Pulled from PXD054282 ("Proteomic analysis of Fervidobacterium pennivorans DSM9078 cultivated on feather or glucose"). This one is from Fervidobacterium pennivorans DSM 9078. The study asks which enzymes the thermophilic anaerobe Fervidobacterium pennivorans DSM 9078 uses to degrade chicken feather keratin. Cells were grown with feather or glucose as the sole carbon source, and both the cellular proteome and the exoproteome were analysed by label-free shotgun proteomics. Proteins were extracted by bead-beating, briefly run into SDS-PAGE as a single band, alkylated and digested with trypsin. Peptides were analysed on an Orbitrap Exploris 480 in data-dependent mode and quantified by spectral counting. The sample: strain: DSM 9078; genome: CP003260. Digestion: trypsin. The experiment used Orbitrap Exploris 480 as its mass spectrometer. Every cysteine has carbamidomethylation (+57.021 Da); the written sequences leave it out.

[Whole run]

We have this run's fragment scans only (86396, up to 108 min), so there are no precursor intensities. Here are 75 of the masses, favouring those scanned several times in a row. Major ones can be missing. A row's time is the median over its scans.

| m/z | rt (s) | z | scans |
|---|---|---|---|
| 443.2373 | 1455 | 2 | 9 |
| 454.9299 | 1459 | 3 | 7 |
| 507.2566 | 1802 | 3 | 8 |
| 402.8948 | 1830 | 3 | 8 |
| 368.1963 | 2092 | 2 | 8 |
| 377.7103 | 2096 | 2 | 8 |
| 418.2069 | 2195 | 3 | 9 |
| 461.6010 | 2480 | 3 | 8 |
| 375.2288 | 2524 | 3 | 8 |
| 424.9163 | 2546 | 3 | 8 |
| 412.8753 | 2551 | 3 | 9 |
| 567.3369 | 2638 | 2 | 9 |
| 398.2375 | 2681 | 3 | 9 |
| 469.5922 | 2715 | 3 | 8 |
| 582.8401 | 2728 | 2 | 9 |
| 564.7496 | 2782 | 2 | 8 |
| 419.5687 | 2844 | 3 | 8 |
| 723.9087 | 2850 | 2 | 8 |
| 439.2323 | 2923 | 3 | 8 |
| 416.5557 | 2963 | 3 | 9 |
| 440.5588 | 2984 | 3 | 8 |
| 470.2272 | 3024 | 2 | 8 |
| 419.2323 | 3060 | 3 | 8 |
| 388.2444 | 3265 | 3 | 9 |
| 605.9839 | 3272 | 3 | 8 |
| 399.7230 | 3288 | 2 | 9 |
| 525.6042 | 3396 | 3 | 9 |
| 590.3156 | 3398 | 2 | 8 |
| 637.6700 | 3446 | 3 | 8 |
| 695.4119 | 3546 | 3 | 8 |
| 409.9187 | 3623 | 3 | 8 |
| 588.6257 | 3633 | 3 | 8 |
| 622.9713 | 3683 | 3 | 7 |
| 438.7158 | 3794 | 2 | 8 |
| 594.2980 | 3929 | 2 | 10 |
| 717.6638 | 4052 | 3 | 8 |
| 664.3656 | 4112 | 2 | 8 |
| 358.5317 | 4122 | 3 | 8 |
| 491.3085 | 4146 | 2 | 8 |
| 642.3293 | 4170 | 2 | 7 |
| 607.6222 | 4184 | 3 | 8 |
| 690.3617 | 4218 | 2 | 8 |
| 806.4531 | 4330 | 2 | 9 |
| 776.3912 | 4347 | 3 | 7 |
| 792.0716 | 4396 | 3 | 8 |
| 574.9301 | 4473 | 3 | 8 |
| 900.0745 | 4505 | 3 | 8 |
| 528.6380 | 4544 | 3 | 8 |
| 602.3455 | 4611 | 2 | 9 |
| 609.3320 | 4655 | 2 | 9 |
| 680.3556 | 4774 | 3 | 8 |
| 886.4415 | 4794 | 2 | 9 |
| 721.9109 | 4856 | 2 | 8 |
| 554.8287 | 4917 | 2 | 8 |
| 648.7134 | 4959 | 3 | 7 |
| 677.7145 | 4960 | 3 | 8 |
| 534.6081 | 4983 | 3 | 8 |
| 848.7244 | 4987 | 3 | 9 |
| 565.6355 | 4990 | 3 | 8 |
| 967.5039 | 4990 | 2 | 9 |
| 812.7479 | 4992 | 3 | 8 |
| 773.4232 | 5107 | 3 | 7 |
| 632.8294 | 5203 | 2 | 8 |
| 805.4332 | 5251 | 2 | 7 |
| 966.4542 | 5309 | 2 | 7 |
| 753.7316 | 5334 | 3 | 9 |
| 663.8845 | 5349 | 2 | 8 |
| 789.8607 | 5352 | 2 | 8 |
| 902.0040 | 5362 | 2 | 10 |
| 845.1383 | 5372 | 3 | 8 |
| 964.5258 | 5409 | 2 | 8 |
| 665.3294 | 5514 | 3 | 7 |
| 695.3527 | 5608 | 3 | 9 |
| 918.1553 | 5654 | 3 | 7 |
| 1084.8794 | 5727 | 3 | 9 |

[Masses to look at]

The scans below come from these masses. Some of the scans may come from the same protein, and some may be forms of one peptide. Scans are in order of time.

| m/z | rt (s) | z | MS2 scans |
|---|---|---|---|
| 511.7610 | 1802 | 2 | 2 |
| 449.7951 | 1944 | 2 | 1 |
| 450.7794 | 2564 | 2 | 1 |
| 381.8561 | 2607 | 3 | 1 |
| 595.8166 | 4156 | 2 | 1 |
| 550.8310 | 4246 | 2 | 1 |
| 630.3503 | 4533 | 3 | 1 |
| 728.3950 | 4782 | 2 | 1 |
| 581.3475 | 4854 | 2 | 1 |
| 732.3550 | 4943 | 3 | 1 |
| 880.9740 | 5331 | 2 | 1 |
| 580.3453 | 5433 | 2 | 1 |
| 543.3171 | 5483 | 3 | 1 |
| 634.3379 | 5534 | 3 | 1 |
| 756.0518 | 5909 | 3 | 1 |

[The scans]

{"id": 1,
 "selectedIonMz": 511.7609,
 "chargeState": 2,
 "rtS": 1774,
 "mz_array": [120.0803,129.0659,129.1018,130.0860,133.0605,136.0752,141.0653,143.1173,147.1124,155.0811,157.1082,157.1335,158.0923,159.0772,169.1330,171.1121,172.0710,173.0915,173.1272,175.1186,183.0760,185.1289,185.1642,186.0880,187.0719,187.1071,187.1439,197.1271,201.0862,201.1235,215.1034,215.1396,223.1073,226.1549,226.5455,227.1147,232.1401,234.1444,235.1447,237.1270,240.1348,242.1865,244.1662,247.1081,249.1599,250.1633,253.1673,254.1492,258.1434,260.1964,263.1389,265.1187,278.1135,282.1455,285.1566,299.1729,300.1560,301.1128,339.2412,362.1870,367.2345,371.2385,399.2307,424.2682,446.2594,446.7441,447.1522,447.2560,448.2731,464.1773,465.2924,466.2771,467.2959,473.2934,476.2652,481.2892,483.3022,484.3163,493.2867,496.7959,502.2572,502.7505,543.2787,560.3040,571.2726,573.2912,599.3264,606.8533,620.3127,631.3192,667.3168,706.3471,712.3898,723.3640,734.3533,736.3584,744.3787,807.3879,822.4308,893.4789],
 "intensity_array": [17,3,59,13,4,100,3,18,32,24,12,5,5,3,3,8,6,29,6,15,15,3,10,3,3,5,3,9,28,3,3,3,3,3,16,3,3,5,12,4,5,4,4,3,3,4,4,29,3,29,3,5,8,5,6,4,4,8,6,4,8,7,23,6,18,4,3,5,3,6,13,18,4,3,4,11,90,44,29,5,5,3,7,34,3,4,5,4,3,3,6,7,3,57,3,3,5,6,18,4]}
Matches:
1) EAVYNGELK, confident
Peak identities:
y(1)	147.11
y(2)	260.20
y(4)	446.26
y(5)	560.30
y(6)	723.36
y(6)++	362.19
y(7)	822.43
y(8)	893.48
b(2)	201.09
b(3)	300.16
y(1)-H2O	129.10
y(1)-NH3	130.09
y(2)-H2O	242.19
y(5)-NH3	543.28
y(6)-NH3	706.35
b(2)-H2O	183.08
b(3)-H2O	282.15
a(2)	173.09
parent-H2O++	502.75
internal NGE	301.11
internal YNGE	464.18
imm. Y	136.08

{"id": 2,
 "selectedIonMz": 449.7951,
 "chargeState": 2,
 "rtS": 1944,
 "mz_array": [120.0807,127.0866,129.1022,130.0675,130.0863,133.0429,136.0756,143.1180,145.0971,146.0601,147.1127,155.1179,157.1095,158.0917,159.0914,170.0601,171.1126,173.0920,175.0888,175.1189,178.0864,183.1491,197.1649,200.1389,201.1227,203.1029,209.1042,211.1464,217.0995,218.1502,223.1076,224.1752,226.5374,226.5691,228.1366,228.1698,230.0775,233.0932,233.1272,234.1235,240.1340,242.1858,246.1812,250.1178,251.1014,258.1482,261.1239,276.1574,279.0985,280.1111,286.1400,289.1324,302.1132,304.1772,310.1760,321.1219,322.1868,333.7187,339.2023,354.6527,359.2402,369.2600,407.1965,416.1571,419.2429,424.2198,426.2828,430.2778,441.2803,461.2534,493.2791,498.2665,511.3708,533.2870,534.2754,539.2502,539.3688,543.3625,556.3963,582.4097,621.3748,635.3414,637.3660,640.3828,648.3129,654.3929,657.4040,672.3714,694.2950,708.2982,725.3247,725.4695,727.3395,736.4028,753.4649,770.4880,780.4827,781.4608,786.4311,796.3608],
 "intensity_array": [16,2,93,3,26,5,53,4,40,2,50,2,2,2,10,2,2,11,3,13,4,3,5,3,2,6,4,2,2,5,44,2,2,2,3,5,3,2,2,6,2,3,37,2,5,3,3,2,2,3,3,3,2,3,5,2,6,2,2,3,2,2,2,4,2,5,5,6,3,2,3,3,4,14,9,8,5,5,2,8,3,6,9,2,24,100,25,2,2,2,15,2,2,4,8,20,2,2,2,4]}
Matches:
1) KLNLALAR, probable
Peak identities:
y(1)	175.12
y(3)	359.24
y(4)	430.28
y(5)	543.36
y(6)	657.40
y(7)	770.49
b(2)	242.19
y(1)-H2O	157.11
y(1)-NH3	158.09
y(6)-NH3	640.38
y(7)-NH3	753.46
b(2)-H2O	224.18
b(3)-NH3	339.20
parent-NH3++	441.28
Probably mixed in: RVLGIDVK, charge 2, m/z 450.29; its peaks: y(1) 147.11, y(2) 246.18, b(3) 369.26, b(4) 426.28, b(5) 539.37, b(6) 654.39

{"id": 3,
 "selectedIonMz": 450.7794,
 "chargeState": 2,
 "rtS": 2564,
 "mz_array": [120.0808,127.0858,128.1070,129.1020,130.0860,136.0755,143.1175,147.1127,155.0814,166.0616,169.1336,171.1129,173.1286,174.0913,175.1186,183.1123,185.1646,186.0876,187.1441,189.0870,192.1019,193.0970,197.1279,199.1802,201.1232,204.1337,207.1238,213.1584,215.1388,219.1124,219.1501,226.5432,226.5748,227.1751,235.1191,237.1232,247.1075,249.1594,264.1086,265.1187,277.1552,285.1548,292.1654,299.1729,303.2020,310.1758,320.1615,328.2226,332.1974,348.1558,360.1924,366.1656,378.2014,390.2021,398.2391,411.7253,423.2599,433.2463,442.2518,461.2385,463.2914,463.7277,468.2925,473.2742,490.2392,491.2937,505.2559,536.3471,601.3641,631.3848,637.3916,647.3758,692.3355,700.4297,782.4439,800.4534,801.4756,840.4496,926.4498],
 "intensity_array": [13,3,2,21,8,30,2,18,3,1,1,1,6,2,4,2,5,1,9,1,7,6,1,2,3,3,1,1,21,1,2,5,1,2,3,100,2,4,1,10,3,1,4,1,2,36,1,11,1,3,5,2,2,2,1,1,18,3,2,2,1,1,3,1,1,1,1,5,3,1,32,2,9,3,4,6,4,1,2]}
Matches:
1) VTVANIVGK, probable
Peak identities:
y(1)	147.11
y(2)	204.13
y(3)	303.20
y(6)	601.36
y(7)	700.43
y(8)	801.48
b(2)	201.12
y(1)-H2O	129.10
y(1)-NH3	130.09
b(2)-H2O	183.11
a(2)	173.13
Probably mixed in: TYTIIYK, charge 2, m/z 451.25; its peaks: b(2) 265.12, y(2) 310.18, b(3) 366.17, y(3) 423.26, y(5) 637.39, y(6) 800.45

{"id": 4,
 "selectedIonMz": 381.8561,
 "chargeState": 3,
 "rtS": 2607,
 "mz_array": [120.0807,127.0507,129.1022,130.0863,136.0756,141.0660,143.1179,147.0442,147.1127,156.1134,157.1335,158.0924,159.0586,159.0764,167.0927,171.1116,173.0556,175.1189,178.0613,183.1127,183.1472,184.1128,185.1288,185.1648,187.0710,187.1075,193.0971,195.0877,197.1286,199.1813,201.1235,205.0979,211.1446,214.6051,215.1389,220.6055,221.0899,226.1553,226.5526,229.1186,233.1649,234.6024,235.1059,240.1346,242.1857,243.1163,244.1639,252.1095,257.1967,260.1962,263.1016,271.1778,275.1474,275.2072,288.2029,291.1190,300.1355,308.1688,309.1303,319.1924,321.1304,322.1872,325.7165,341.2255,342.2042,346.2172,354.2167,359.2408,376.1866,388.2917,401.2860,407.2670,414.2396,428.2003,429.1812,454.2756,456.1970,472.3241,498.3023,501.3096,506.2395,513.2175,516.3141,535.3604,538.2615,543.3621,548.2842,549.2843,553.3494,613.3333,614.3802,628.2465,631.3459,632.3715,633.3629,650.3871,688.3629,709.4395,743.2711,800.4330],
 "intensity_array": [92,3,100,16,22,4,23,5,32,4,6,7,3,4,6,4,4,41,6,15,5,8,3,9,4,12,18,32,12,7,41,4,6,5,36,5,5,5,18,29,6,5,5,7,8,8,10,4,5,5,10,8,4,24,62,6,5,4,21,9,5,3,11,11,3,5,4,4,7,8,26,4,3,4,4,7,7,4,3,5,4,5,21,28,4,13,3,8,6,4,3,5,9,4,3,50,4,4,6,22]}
Matches:
1) GHNFGDDLLR, confident
Peak identities:
y(1)	175.12
y(2)	288.20
y(3)	401.29
y(4)	516.31
y(5)	631.35
y(6)	688.36
b(2)	195.09
b(3)	309.13
b(4)	456.20
b(5)	513.22
b(6)	628.25
b(7)	743.27
y(1)-NH3	158.09
y(2)-NH3	271.18
y(4)-H2O	498.30
y(5)-H2O	613.33
b(3)-H2O	291.12
a(2)	167.09
a(4)	428.20
internal DLL	342.20
imm. F	120.08

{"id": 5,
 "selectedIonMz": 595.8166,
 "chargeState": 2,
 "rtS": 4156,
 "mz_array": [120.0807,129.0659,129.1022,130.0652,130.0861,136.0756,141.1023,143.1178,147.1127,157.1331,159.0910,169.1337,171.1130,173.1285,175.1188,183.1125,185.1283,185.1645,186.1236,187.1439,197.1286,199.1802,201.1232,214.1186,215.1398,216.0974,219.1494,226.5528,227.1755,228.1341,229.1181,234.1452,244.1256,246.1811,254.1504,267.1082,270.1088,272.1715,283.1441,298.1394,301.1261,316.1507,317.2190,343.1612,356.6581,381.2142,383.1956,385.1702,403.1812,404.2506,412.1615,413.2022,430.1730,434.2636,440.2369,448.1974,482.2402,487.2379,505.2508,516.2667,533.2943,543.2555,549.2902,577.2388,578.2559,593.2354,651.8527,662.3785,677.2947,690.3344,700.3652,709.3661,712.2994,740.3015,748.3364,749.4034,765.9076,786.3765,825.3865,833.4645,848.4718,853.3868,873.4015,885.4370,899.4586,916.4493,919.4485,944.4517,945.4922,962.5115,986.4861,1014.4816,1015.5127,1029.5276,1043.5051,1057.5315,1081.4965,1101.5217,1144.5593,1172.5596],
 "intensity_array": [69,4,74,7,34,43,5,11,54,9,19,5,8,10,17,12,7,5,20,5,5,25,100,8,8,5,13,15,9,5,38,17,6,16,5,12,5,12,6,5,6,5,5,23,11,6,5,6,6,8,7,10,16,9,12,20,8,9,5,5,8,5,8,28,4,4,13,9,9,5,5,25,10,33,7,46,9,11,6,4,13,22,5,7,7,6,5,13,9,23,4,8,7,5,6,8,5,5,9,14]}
Matches:
1) DLNVSLDSLSK, confident
Peak identities:
y(1)	147.11
y(2)	234.15
y(4)	434.26
y(5)	549.29
y(6)	662.38
y(7)	749.40
y(8)	848.47
y(9)	962.51
b(2)	229.12
b(3)	343.16
y(1)-H2O	129.10
y(1)-NH3	130.09
y(9)-NH3	945.49
a(2)	201.12
internal SLD-H2O	298.14
internal SLD	316.15
internal SLDS	403.18

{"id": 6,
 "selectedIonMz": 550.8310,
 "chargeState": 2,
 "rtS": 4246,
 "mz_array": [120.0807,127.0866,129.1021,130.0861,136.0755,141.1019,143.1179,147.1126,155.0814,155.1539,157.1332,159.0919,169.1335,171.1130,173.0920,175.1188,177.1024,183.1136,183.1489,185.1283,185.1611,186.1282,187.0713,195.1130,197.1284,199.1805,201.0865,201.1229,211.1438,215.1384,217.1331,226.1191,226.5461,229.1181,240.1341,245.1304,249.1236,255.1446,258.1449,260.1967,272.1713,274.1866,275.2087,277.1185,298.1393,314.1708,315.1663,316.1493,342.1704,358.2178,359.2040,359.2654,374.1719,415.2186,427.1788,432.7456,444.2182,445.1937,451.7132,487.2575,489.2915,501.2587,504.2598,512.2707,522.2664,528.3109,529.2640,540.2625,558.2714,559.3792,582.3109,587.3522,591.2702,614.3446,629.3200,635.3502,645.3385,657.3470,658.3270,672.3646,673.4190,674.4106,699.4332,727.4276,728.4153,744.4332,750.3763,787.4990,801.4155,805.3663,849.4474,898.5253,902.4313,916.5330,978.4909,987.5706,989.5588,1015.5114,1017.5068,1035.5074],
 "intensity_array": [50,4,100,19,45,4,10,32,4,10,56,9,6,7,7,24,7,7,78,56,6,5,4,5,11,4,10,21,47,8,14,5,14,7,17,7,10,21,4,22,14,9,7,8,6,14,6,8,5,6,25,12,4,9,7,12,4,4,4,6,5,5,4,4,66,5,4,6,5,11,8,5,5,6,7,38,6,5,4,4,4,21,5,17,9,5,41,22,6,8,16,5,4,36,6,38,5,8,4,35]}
Matches:
1) IAEIDSLVLK, confident
Peak identities:
y(1)	147.11
y(2)	260.20
y(3)	359.27
y(5)	559.38
y(6)	674.41
y(7)	787.50
y(8)	916.53
y(9)	987.57
b(2)	185.13
b(3)	314.17
b(6)	629.32
y(1)-H2O	129.10
y(1)-NH3	130.09
y(8)-H2O	898.53
a(2)	157.13
internal IDS-H2O	298.14
internal IDS	316.15
internal DSLV	415.22
internal EIDS	445.19

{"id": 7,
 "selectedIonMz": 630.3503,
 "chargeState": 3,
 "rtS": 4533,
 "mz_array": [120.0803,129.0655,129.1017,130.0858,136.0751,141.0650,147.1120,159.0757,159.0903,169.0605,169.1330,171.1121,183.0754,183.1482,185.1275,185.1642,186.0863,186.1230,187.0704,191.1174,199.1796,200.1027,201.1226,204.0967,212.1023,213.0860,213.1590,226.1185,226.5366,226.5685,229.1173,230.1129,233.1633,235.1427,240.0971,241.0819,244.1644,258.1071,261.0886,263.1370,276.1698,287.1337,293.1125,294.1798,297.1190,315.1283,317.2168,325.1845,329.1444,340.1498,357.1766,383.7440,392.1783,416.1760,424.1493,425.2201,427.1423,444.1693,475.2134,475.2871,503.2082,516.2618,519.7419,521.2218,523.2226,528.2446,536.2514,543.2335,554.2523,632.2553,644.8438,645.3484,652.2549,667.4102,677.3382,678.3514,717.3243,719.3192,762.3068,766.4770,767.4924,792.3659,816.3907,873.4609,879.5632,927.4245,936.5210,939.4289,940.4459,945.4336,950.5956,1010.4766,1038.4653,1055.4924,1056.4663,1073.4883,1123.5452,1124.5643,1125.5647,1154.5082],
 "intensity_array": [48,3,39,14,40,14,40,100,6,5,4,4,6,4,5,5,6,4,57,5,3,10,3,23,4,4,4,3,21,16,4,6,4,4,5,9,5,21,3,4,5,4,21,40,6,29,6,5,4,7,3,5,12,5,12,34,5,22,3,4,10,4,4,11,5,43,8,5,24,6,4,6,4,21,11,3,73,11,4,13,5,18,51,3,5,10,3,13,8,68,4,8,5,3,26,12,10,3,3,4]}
Matches:
1) KLTPNIVLAFDSDSAGIK, confident
Peak identities:
y(1)	147.11
y(3)	317.22
y(5)	475.29
y(7)	677.34
y(8)	792.37
y(9)	939.43
y(10)	1010.48
y(11)	1123.55
b(6)	667.41
b(7)	766.48
b(7)++	383.74
b(8)	879.56
b(9)	950.60
y(1)-H2O	129.10
y(1)-NH3	130.09
imm. F	120.08
Probably mixed in: DAQEVYEMFK, charge 2, m/z 630.28; its peaks: b(2) 187.07, y(2) 294.18, b(3) 315.13, y(3) 425.22, b(4) 444.17, y(5) 717.32, y(6) 816.39, y(7) 945.43, y(8) 1073.49

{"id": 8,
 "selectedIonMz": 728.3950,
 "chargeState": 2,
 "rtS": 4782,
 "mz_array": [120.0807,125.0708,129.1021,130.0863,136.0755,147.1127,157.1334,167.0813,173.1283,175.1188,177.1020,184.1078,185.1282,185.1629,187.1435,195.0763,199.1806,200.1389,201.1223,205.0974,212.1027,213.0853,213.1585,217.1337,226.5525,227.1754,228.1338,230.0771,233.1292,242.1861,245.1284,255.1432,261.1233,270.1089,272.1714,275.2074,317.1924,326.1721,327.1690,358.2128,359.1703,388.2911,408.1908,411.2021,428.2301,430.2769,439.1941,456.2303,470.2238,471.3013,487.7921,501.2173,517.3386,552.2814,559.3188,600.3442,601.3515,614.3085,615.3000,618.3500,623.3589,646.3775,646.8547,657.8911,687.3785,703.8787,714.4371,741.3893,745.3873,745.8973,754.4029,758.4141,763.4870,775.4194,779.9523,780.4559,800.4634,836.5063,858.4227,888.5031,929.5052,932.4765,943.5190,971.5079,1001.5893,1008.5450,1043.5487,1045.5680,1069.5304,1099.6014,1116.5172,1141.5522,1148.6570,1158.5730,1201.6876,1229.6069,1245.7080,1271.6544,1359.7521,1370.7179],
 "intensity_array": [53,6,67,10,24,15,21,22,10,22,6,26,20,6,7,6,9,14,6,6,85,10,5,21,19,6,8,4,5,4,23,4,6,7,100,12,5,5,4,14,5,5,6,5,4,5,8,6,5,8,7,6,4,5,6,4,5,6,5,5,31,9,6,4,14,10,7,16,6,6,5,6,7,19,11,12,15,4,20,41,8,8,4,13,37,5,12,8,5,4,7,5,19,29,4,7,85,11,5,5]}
Matches:
1) ALIDNELQELAAR, probable
Peak identities:
y(1)	175.12
y(3)	317.19
y(4)	430.28
y(5)	559.32
y(6)	687.38
y(7)	800.46
y(8)	929.51
y(9)	1043.55
y(10)	1158.57
y(11)	1271.65
b(2)	185.13
y(10)-NH3	1141.55
a(2)	157.13

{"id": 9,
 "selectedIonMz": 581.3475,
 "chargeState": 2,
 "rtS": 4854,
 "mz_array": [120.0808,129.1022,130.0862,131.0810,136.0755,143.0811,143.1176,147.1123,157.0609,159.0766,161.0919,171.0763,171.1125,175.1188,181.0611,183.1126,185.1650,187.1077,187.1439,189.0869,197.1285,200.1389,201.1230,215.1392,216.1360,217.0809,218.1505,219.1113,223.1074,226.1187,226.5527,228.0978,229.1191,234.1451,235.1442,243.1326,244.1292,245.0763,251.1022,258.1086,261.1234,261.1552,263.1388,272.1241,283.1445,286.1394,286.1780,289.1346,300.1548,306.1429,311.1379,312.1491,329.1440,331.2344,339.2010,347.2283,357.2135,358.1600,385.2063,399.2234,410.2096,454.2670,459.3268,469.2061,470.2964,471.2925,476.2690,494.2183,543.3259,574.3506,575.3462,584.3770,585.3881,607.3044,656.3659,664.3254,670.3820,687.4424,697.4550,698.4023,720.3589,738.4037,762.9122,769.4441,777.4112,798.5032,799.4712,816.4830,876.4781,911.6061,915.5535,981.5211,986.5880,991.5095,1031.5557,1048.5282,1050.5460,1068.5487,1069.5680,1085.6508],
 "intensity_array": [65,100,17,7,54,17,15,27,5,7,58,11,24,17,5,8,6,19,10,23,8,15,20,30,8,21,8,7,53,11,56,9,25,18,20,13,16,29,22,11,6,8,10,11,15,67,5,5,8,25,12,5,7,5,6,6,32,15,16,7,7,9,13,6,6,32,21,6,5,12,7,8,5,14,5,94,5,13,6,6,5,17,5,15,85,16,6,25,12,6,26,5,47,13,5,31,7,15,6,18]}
Matches:
1) SYLTLLPLNK, probable
Peak identities:
y(1)	147.11
y(2)	261.16
y(4)	471.29
y(5)	584.38
y(6)	697.46
y(7)	798.50
b(2)	251.10
y(1)-H2O	129.10
y(1)-NH3	130.09
y(2)-NH3	244.13
y(3)-NH3	357.21
y(4)-NH3	454.27
a(2)	223.11
imm. Y	136.08

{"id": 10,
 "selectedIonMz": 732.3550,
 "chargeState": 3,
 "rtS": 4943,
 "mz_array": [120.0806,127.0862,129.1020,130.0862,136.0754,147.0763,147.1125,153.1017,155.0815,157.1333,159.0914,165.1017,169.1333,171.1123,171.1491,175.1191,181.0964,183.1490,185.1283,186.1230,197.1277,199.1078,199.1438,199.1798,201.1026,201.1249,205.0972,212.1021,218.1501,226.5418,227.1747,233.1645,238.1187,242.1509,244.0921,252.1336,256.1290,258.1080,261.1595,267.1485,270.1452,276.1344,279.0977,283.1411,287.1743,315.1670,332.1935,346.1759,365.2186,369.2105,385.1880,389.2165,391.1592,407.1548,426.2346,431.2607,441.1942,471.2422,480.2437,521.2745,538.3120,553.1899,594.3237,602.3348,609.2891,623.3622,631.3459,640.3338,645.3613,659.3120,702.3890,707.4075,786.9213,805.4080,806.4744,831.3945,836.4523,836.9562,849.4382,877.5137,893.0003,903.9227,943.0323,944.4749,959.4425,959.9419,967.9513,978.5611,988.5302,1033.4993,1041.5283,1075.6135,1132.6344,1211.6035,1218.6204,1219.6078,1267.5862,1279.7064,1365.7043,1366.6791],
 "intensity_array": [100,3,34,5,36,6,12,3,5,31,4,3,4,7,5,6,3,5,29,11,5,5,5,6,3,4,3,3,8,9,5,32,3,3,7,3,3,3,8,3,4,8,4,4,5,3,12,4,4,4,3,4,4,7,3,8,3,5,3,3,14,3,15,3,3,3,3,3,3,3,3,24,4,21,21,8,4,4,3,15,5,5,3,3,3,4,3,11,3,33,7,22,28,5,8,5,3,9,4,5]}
Matches:
1) LFQDYYFGKPMPVEDFAK, confident
Peak identities:
y(1)	147.11
y(2)	218.15
y(3)	365.22
y(4)	480.24
y(5)	609.29
y(7)	805.41
y(9)	1033.50
y(11)	1218.62
y(15)++	903.92
y(16)++	967.95
b(2)	261.16
b(3)	389.22
y(1)-H2O	129.10
y(1)-NH3	130.09
y(2)-NH3	201.12
a(2)	233.16
internal FQD	391.16
internal QDY	407.15
internal PVED	441.19
imm. F	120.08
imm. Y	136.08

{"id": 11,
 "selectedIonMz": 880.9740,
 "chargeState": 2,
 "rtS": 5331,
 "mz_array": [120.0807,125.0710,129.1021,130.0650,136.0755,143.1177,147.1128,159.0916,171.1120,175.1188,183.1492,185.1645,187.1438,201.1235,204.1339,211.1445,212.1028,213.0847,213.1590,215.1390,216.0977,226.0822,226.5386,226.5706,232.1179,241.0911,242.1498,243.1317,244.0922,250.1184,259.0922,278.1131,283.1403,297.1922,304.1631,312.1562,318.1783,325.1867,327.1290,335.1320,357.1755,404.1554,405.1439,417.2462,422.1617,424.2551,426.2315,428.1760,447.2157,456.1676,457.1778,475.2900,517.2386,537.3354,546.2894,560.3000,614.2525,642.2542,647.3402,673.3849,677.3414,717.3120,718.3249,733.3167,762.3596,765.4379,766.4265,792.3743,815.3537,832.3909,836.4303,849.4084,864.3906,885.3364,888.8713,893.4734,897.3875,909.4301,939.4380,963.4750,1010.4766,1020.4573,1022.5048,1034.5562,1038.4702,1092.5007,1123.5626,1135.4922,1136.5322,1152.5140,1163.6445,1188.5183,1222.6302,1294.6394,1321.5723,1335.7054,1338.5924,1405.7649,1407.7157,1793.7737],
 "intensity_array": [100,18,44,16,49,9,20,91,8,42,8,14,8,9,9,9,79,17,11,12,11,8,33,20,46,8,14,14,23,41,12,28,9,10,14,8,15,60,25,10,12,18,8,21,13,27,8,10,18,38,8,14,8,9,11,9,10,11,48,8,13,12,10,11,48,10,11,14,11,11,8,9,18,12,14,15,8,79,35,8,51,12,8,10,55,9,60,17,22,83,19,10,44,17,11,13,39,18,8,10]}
Compared with scan 7, the neutral mass is about 128.10 Da lighter. Recurring here: scan 7's y(1), y(5), y(7), y(8), y(9), y(10) and y(11).
Matches:
1) LTPNIVLAFDSDSAGIK, confident
Peak identities:
y(1)	147.11
y(5)	475.29
y(7)	677.34
y(8)	792.37
y(9)	939.44
y(10)	1010.48
y(11)	1123.56
y(12)	1222.63
y(13)	1335.71
b(2)	215.14
b(4)	426.23
y(1)-H2O	129.10
a(2)	187.14
imm. F	120.08

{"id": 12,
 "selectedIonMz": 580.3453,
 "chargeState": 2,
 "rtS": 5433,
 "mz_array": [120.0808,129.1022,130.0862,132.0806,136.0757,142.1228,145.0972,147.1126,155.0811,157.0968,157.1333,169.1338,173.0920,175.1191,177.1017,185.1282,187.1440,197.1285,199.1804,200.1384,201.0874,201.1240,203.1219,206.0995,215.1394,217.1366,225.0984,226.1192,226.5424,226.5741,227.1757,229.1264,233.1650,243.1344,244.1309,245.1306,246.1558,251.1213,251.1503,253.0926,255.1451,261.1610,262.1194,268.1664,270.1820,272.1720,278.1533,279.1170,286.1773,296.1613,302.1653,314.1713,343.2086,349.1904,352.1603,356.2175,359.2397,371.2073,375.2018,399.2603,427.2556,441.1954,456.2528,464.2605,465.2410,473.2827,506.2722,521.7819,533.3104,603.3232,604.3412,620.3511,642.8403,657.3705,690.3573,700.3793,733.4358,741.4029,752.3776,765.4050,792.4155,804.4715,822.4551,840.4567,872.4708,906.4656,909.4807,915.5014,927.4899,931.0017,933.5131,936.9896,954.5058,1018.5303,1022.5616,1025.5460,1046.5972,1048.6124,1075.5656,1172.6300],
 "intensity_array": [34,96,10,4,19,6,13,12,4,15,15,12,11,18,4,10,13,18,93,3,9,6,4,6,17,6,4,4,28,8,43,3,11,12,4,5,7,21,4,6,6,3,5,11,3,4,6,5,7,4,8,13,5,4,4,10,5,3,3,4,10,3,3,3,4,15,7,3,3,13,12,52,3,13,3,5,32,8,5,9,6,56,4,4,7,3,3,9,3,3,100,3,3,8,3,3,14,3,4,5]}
Matches:
1) LLEAIFNIAR, confident
Peak identities:
y(1)	175.12
y(2)	246.16
y(3)	359.24
y(4)	473.28
y(5)	620.35
y(6)	733.44
y(7)	804.47
y(8)	933.51
y(9)	1046.60
b(2)	227.18
b(3)	356.22
b(4)	427.26
y(2)-NH3	229.13
y(4)-NH3	456.25
y(5)-NH3	603.32
y(5)-NH3++	302.17
y(8)-H2O	915.50
a(2)	199.18
a(4)	399.26
internal AI-CO	157.13
internal EA-CO	173.09
internal AI	185.13
internal EA	201.09
internal LE-CO	215.14
internal IF-CO	233.17
internal LE	243.13
internal IF	261.16
internal FN	262.12
internal LEA-H2O	296.16
internal LEA	314.17
internal IFN	375.20
imm. F	120.08

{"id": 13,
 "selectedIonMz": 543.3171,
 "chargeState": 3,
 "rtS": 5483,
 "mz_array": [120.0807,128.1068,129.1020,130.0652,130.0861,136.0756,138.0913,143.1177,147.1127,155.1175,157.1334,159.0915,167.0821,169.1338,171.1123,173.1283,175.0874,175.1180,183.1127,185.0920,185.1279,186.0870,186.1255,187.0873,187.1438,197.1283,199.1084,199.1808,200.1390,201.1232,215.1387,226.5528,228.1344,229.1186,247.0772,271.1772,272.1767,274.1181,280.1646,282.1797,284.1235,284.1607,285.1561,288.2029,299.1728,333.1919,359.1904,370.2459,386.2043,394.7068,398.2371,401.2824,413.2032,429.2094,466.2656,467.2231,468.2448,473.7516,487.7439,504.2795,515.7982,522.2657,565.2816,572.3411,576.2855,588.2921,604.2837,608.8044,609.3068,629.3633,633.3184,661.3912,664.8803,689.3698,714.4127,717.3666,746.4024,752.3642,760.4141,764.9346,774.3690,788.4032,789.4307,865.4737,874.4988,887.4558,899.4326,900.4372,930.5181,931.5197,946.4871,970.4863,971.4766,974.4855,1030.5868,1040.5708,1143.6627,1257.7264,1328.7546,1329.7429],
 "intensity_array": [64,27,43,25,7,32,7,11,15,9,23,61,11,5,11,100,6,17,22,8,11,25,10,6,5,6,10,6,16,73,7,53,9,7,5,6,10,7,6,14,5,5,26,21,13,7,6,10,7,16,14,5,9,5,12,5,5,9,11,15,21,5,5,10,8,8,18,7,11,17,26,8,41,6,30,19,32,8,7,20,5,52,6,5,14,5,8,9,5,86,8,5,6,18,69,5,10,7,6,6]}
Relative to scan 3, this peptide measures about 727.39 Da heavier. Recurring here: scan 3's b(2). Moved by the same mass: that scan's y(1) to 874.50 (y(7) here), y(2) to 931.52 (y(8) here), y(3) to 1030.59 (y(9) here), y(6) to 1328.75 (y(12) here).
Matches:
1) VTVANIVGKLESELR, confident
Peak identities:
y(1)	175.12
y(2)	288.20
y(4)	504.28
y(5)	633.32
y(6)	746.40
y(7)	874.50
y(8)	931.52
y(8)++	466.27
y(9)	1030.59
y(9)++	515.80
y(10)	1143.66
y(10)++	572.34
y(11)	1257.73
y(11)++	629.36
y(12)	1328.75
y(12)++	664.88
y(13)++	714.41
y(14)++	764.93
b(2)	201.12
y(2)-NH3	271.18
b(2)-H2O	183.11
b(3)-H2O	282.18
b(5)-NH3	468.24
a(2)	173.13
internal VA-CO	143.12
internal VA	171.11
internal AN	186.09
internal GK	186.13
internal NI-CO	200.14
internal NI	228.13
internal VAN	285.16
internal ANI	299.17
internal TVAN	386.20
internal VANI	398.24

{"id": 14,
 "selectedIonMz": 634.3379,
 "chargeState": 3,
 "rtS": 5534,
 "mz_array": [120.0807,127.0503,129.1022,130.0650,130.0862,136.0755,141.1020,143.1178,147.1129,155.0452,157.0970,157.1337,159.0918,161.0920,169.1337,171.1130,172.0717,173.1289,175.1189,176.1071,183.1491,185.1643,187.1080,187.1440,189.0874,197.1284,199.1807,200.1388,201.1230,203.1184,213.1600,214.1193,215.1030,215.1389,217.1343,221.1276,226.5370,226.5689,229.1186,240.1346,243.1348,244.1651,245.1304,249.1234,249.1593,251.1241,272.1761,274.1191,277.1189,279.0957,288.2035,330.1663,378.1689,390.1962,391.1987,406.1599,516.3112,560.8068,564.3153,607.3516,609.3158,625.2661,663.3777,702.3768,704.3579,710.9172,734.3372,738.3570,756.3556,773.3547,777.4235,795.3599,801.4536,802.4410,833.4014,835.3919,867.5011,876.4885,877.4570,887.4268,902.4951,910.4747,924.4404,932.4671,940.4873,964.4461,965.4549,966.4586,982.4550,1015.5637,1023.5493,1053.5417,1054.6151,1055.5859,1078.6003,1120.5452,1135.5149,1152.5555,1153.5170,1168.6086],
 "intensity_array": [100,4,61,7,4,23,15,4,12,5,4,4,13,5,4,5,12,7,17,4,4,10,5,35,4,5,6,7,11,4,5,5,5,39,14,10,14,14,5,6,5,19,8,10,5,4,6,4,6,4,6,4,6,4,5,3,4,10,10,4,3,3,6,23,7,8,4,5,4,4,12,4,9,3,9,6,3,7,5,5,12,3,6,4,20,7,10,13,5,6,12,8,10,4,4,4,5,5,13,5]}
Matches:
1) VIEENGMIITVGEEVLR, probable
Peak identities:
y(1)	175.12
y(2)	288.20
y(4)	516.31
y(6)	702.38
y(7)	801.45
y(8)	902.50
y(9)	1015.56
b(2)	213.16
b(7)	773.35
a(2)	185.16

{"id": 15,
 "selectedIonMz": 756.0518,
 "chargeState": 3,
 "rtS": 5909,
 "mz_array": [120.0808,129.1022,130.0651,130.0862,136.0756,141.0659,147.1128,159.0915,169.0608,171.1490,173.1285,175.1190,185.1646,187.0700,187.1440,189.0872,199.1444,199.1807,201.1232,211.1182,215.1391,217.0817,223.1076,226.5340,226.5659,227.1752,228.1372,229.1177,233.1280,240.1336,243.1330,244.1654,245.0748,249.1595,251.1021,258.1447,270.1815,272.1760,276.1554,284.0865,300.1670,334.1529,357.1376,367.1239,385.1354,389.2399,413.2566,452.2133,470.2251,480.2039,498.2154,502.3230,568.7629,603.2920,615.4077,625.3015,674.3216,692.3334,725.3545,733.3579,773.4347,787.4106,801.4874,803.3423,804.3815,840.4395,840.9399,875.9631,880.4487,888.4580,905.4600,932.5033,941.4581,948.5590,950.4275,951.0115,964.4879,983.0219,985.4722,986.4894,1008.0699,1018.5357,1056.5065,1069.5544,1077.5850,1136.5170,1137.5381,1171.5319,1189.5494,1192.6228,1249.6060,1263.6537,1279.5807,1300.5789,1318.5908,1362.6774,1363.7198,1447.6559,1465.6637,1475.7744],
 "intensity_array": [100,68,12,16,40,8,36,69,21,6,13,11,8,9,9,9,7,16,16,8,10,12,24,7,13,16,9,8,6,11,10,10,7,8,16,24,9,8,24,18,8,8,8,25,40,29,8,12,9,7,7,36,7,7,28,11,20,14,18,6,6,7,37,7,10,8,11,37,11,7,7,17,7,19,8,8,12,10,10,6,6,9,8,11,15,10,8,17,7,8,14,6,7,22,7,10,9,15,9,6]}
Matches:
1) EGDTIARPYADEFWILLEK, confident
Peak identities:
y(1)	147.11
y(2)	276.16
y(3)	389.24
y(4)	502.32
y(5)	615.41
y(6)	801.49
y(7)	948.56
y(9)	1192.62
y(10)	1263.65
y(13)++	840.44
y(14)++	875.96
y(15)++	932.50
y(16)++	983.02
b(2)	187.07
b(11)	1189.55
b(12)	1318.59
b(13)	1465.66
y(1)-H2O	129.10
y(1)-NH3	130.09
y(2)-H2O	258.14
b(2)-H2O	169.06
b(3)-H2O	284.09
b(4)-H2O	385.14
b(5)-H2O	498.22
b(7)-H2O	725.35
b(9)-H2O	985.47
b(10)-H2O	1056.51
b(11)-H2O	1171.53
b(12)-H2O	1300.58
b(13)-H2O	1447.66
internal TI-CO	187.14
internal DT-CO	189.09
internal IL-CO	199.18
internal TI	215.14
internal DT	217.08
internal IL	227.18
internal LE	243.13
internal DE	245.07
internal FW	334.15
internal WIL	413.26
imm. F	120.08
imm. Y	136.08
imm. W	159.09
y(13)++ 13C	840.94

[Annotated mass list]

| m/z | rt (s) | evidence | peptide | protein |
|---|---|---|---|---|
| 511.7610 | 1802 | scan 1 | EAVYNGELK | PAS domain S-box/diguanylate cyclase (GGDEF) domain-containing protein (H9UAX0) |
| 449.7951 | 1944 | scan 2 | KLNLALAR | PAS domain S-box/diguanylate cyclase (GGDEF) domain-containing protein (H9UAX0) |
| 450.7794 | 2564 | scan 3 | VTVANIVGK | PAS domain S-box/diguanylate cyclase (GGDEF) domain-containing protein (H9UAX0) |
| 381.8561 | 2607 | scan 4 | GHNFGDDLLR | PAS domain S-box/diguanylate cyclase (GGDEF) domain-containing protein (H9UAX0) |
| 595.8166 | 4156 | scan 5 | DLNVSLDSLSK | dnaG |
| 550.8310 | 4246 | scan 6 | IAEIDSLVLK | dnaG |
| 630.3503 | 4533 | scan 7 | KLTPNIVLAFDSDSAGIK | dnaG |
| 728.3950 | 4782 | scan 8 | ALIDNELQELAAR | PAS domain S-box/diguanylate cyclase (GGDEF) domain-containing protein (H9UAX0) |
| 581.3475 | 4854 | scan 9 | SYLTLLPLNK | PAS domain S-box/diguanylate cyclase (GGDEF) domain-containing protein (H9UAX0) |
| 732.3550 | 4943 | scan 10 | LFQDYYFGKPMPVEDFAK | PAS domain S-box/diguanylate cyclase (GGDEF) domain-containing protein (H9UAX0) |
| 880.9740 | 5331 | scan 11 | LTPNIVLAFDSDSAGIK | dnaG |
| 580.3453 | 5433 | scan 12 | LLEAIFNIAR | PAS domain S-box/diguanylate cyclase (GGDEF) domain-containing protein (H9UAX0) |
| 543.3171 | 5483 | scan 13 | VTVANIVGKLESELR | PAS domain S-box/diguanylate cyclase (GGDEF) domain-containing protein (H9UAX0) |
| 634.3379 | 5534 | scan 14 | VIEENGMIITVGEEVLR | PAS domain S-box/diguanylate cyclase (GGDEF) domain-containing protein (H9UAX0) |
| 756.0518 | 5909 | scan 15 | EGDTIARPYADEFWILLEK | PAS domain S-box/diguanylate cyclase (GGDEF) domain-containing protein (H9UAX0) |

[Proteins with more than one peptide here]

- Scans 1, 2, 3, 4, 8, 9, 10, 12, 13, 14 and 15: 11 peptides of PAS domain S-box/diguanylate cyclase (GGDEF) domain-containing protein (Ferpe_0525, H9UAX0). These scans cover residues 507-516, 528-546, 556-570, 603-610, 623-635, 641-649, 687-703, 794-803, 823-832 and 859-876 of its 887 residues.
- Scans 5, 6, 7 and 11: 4 peptides of DNA primase (dnaG, H9U9R6). These scans cover residues 280-297, 487-497 and 535-544 of its 572 residues.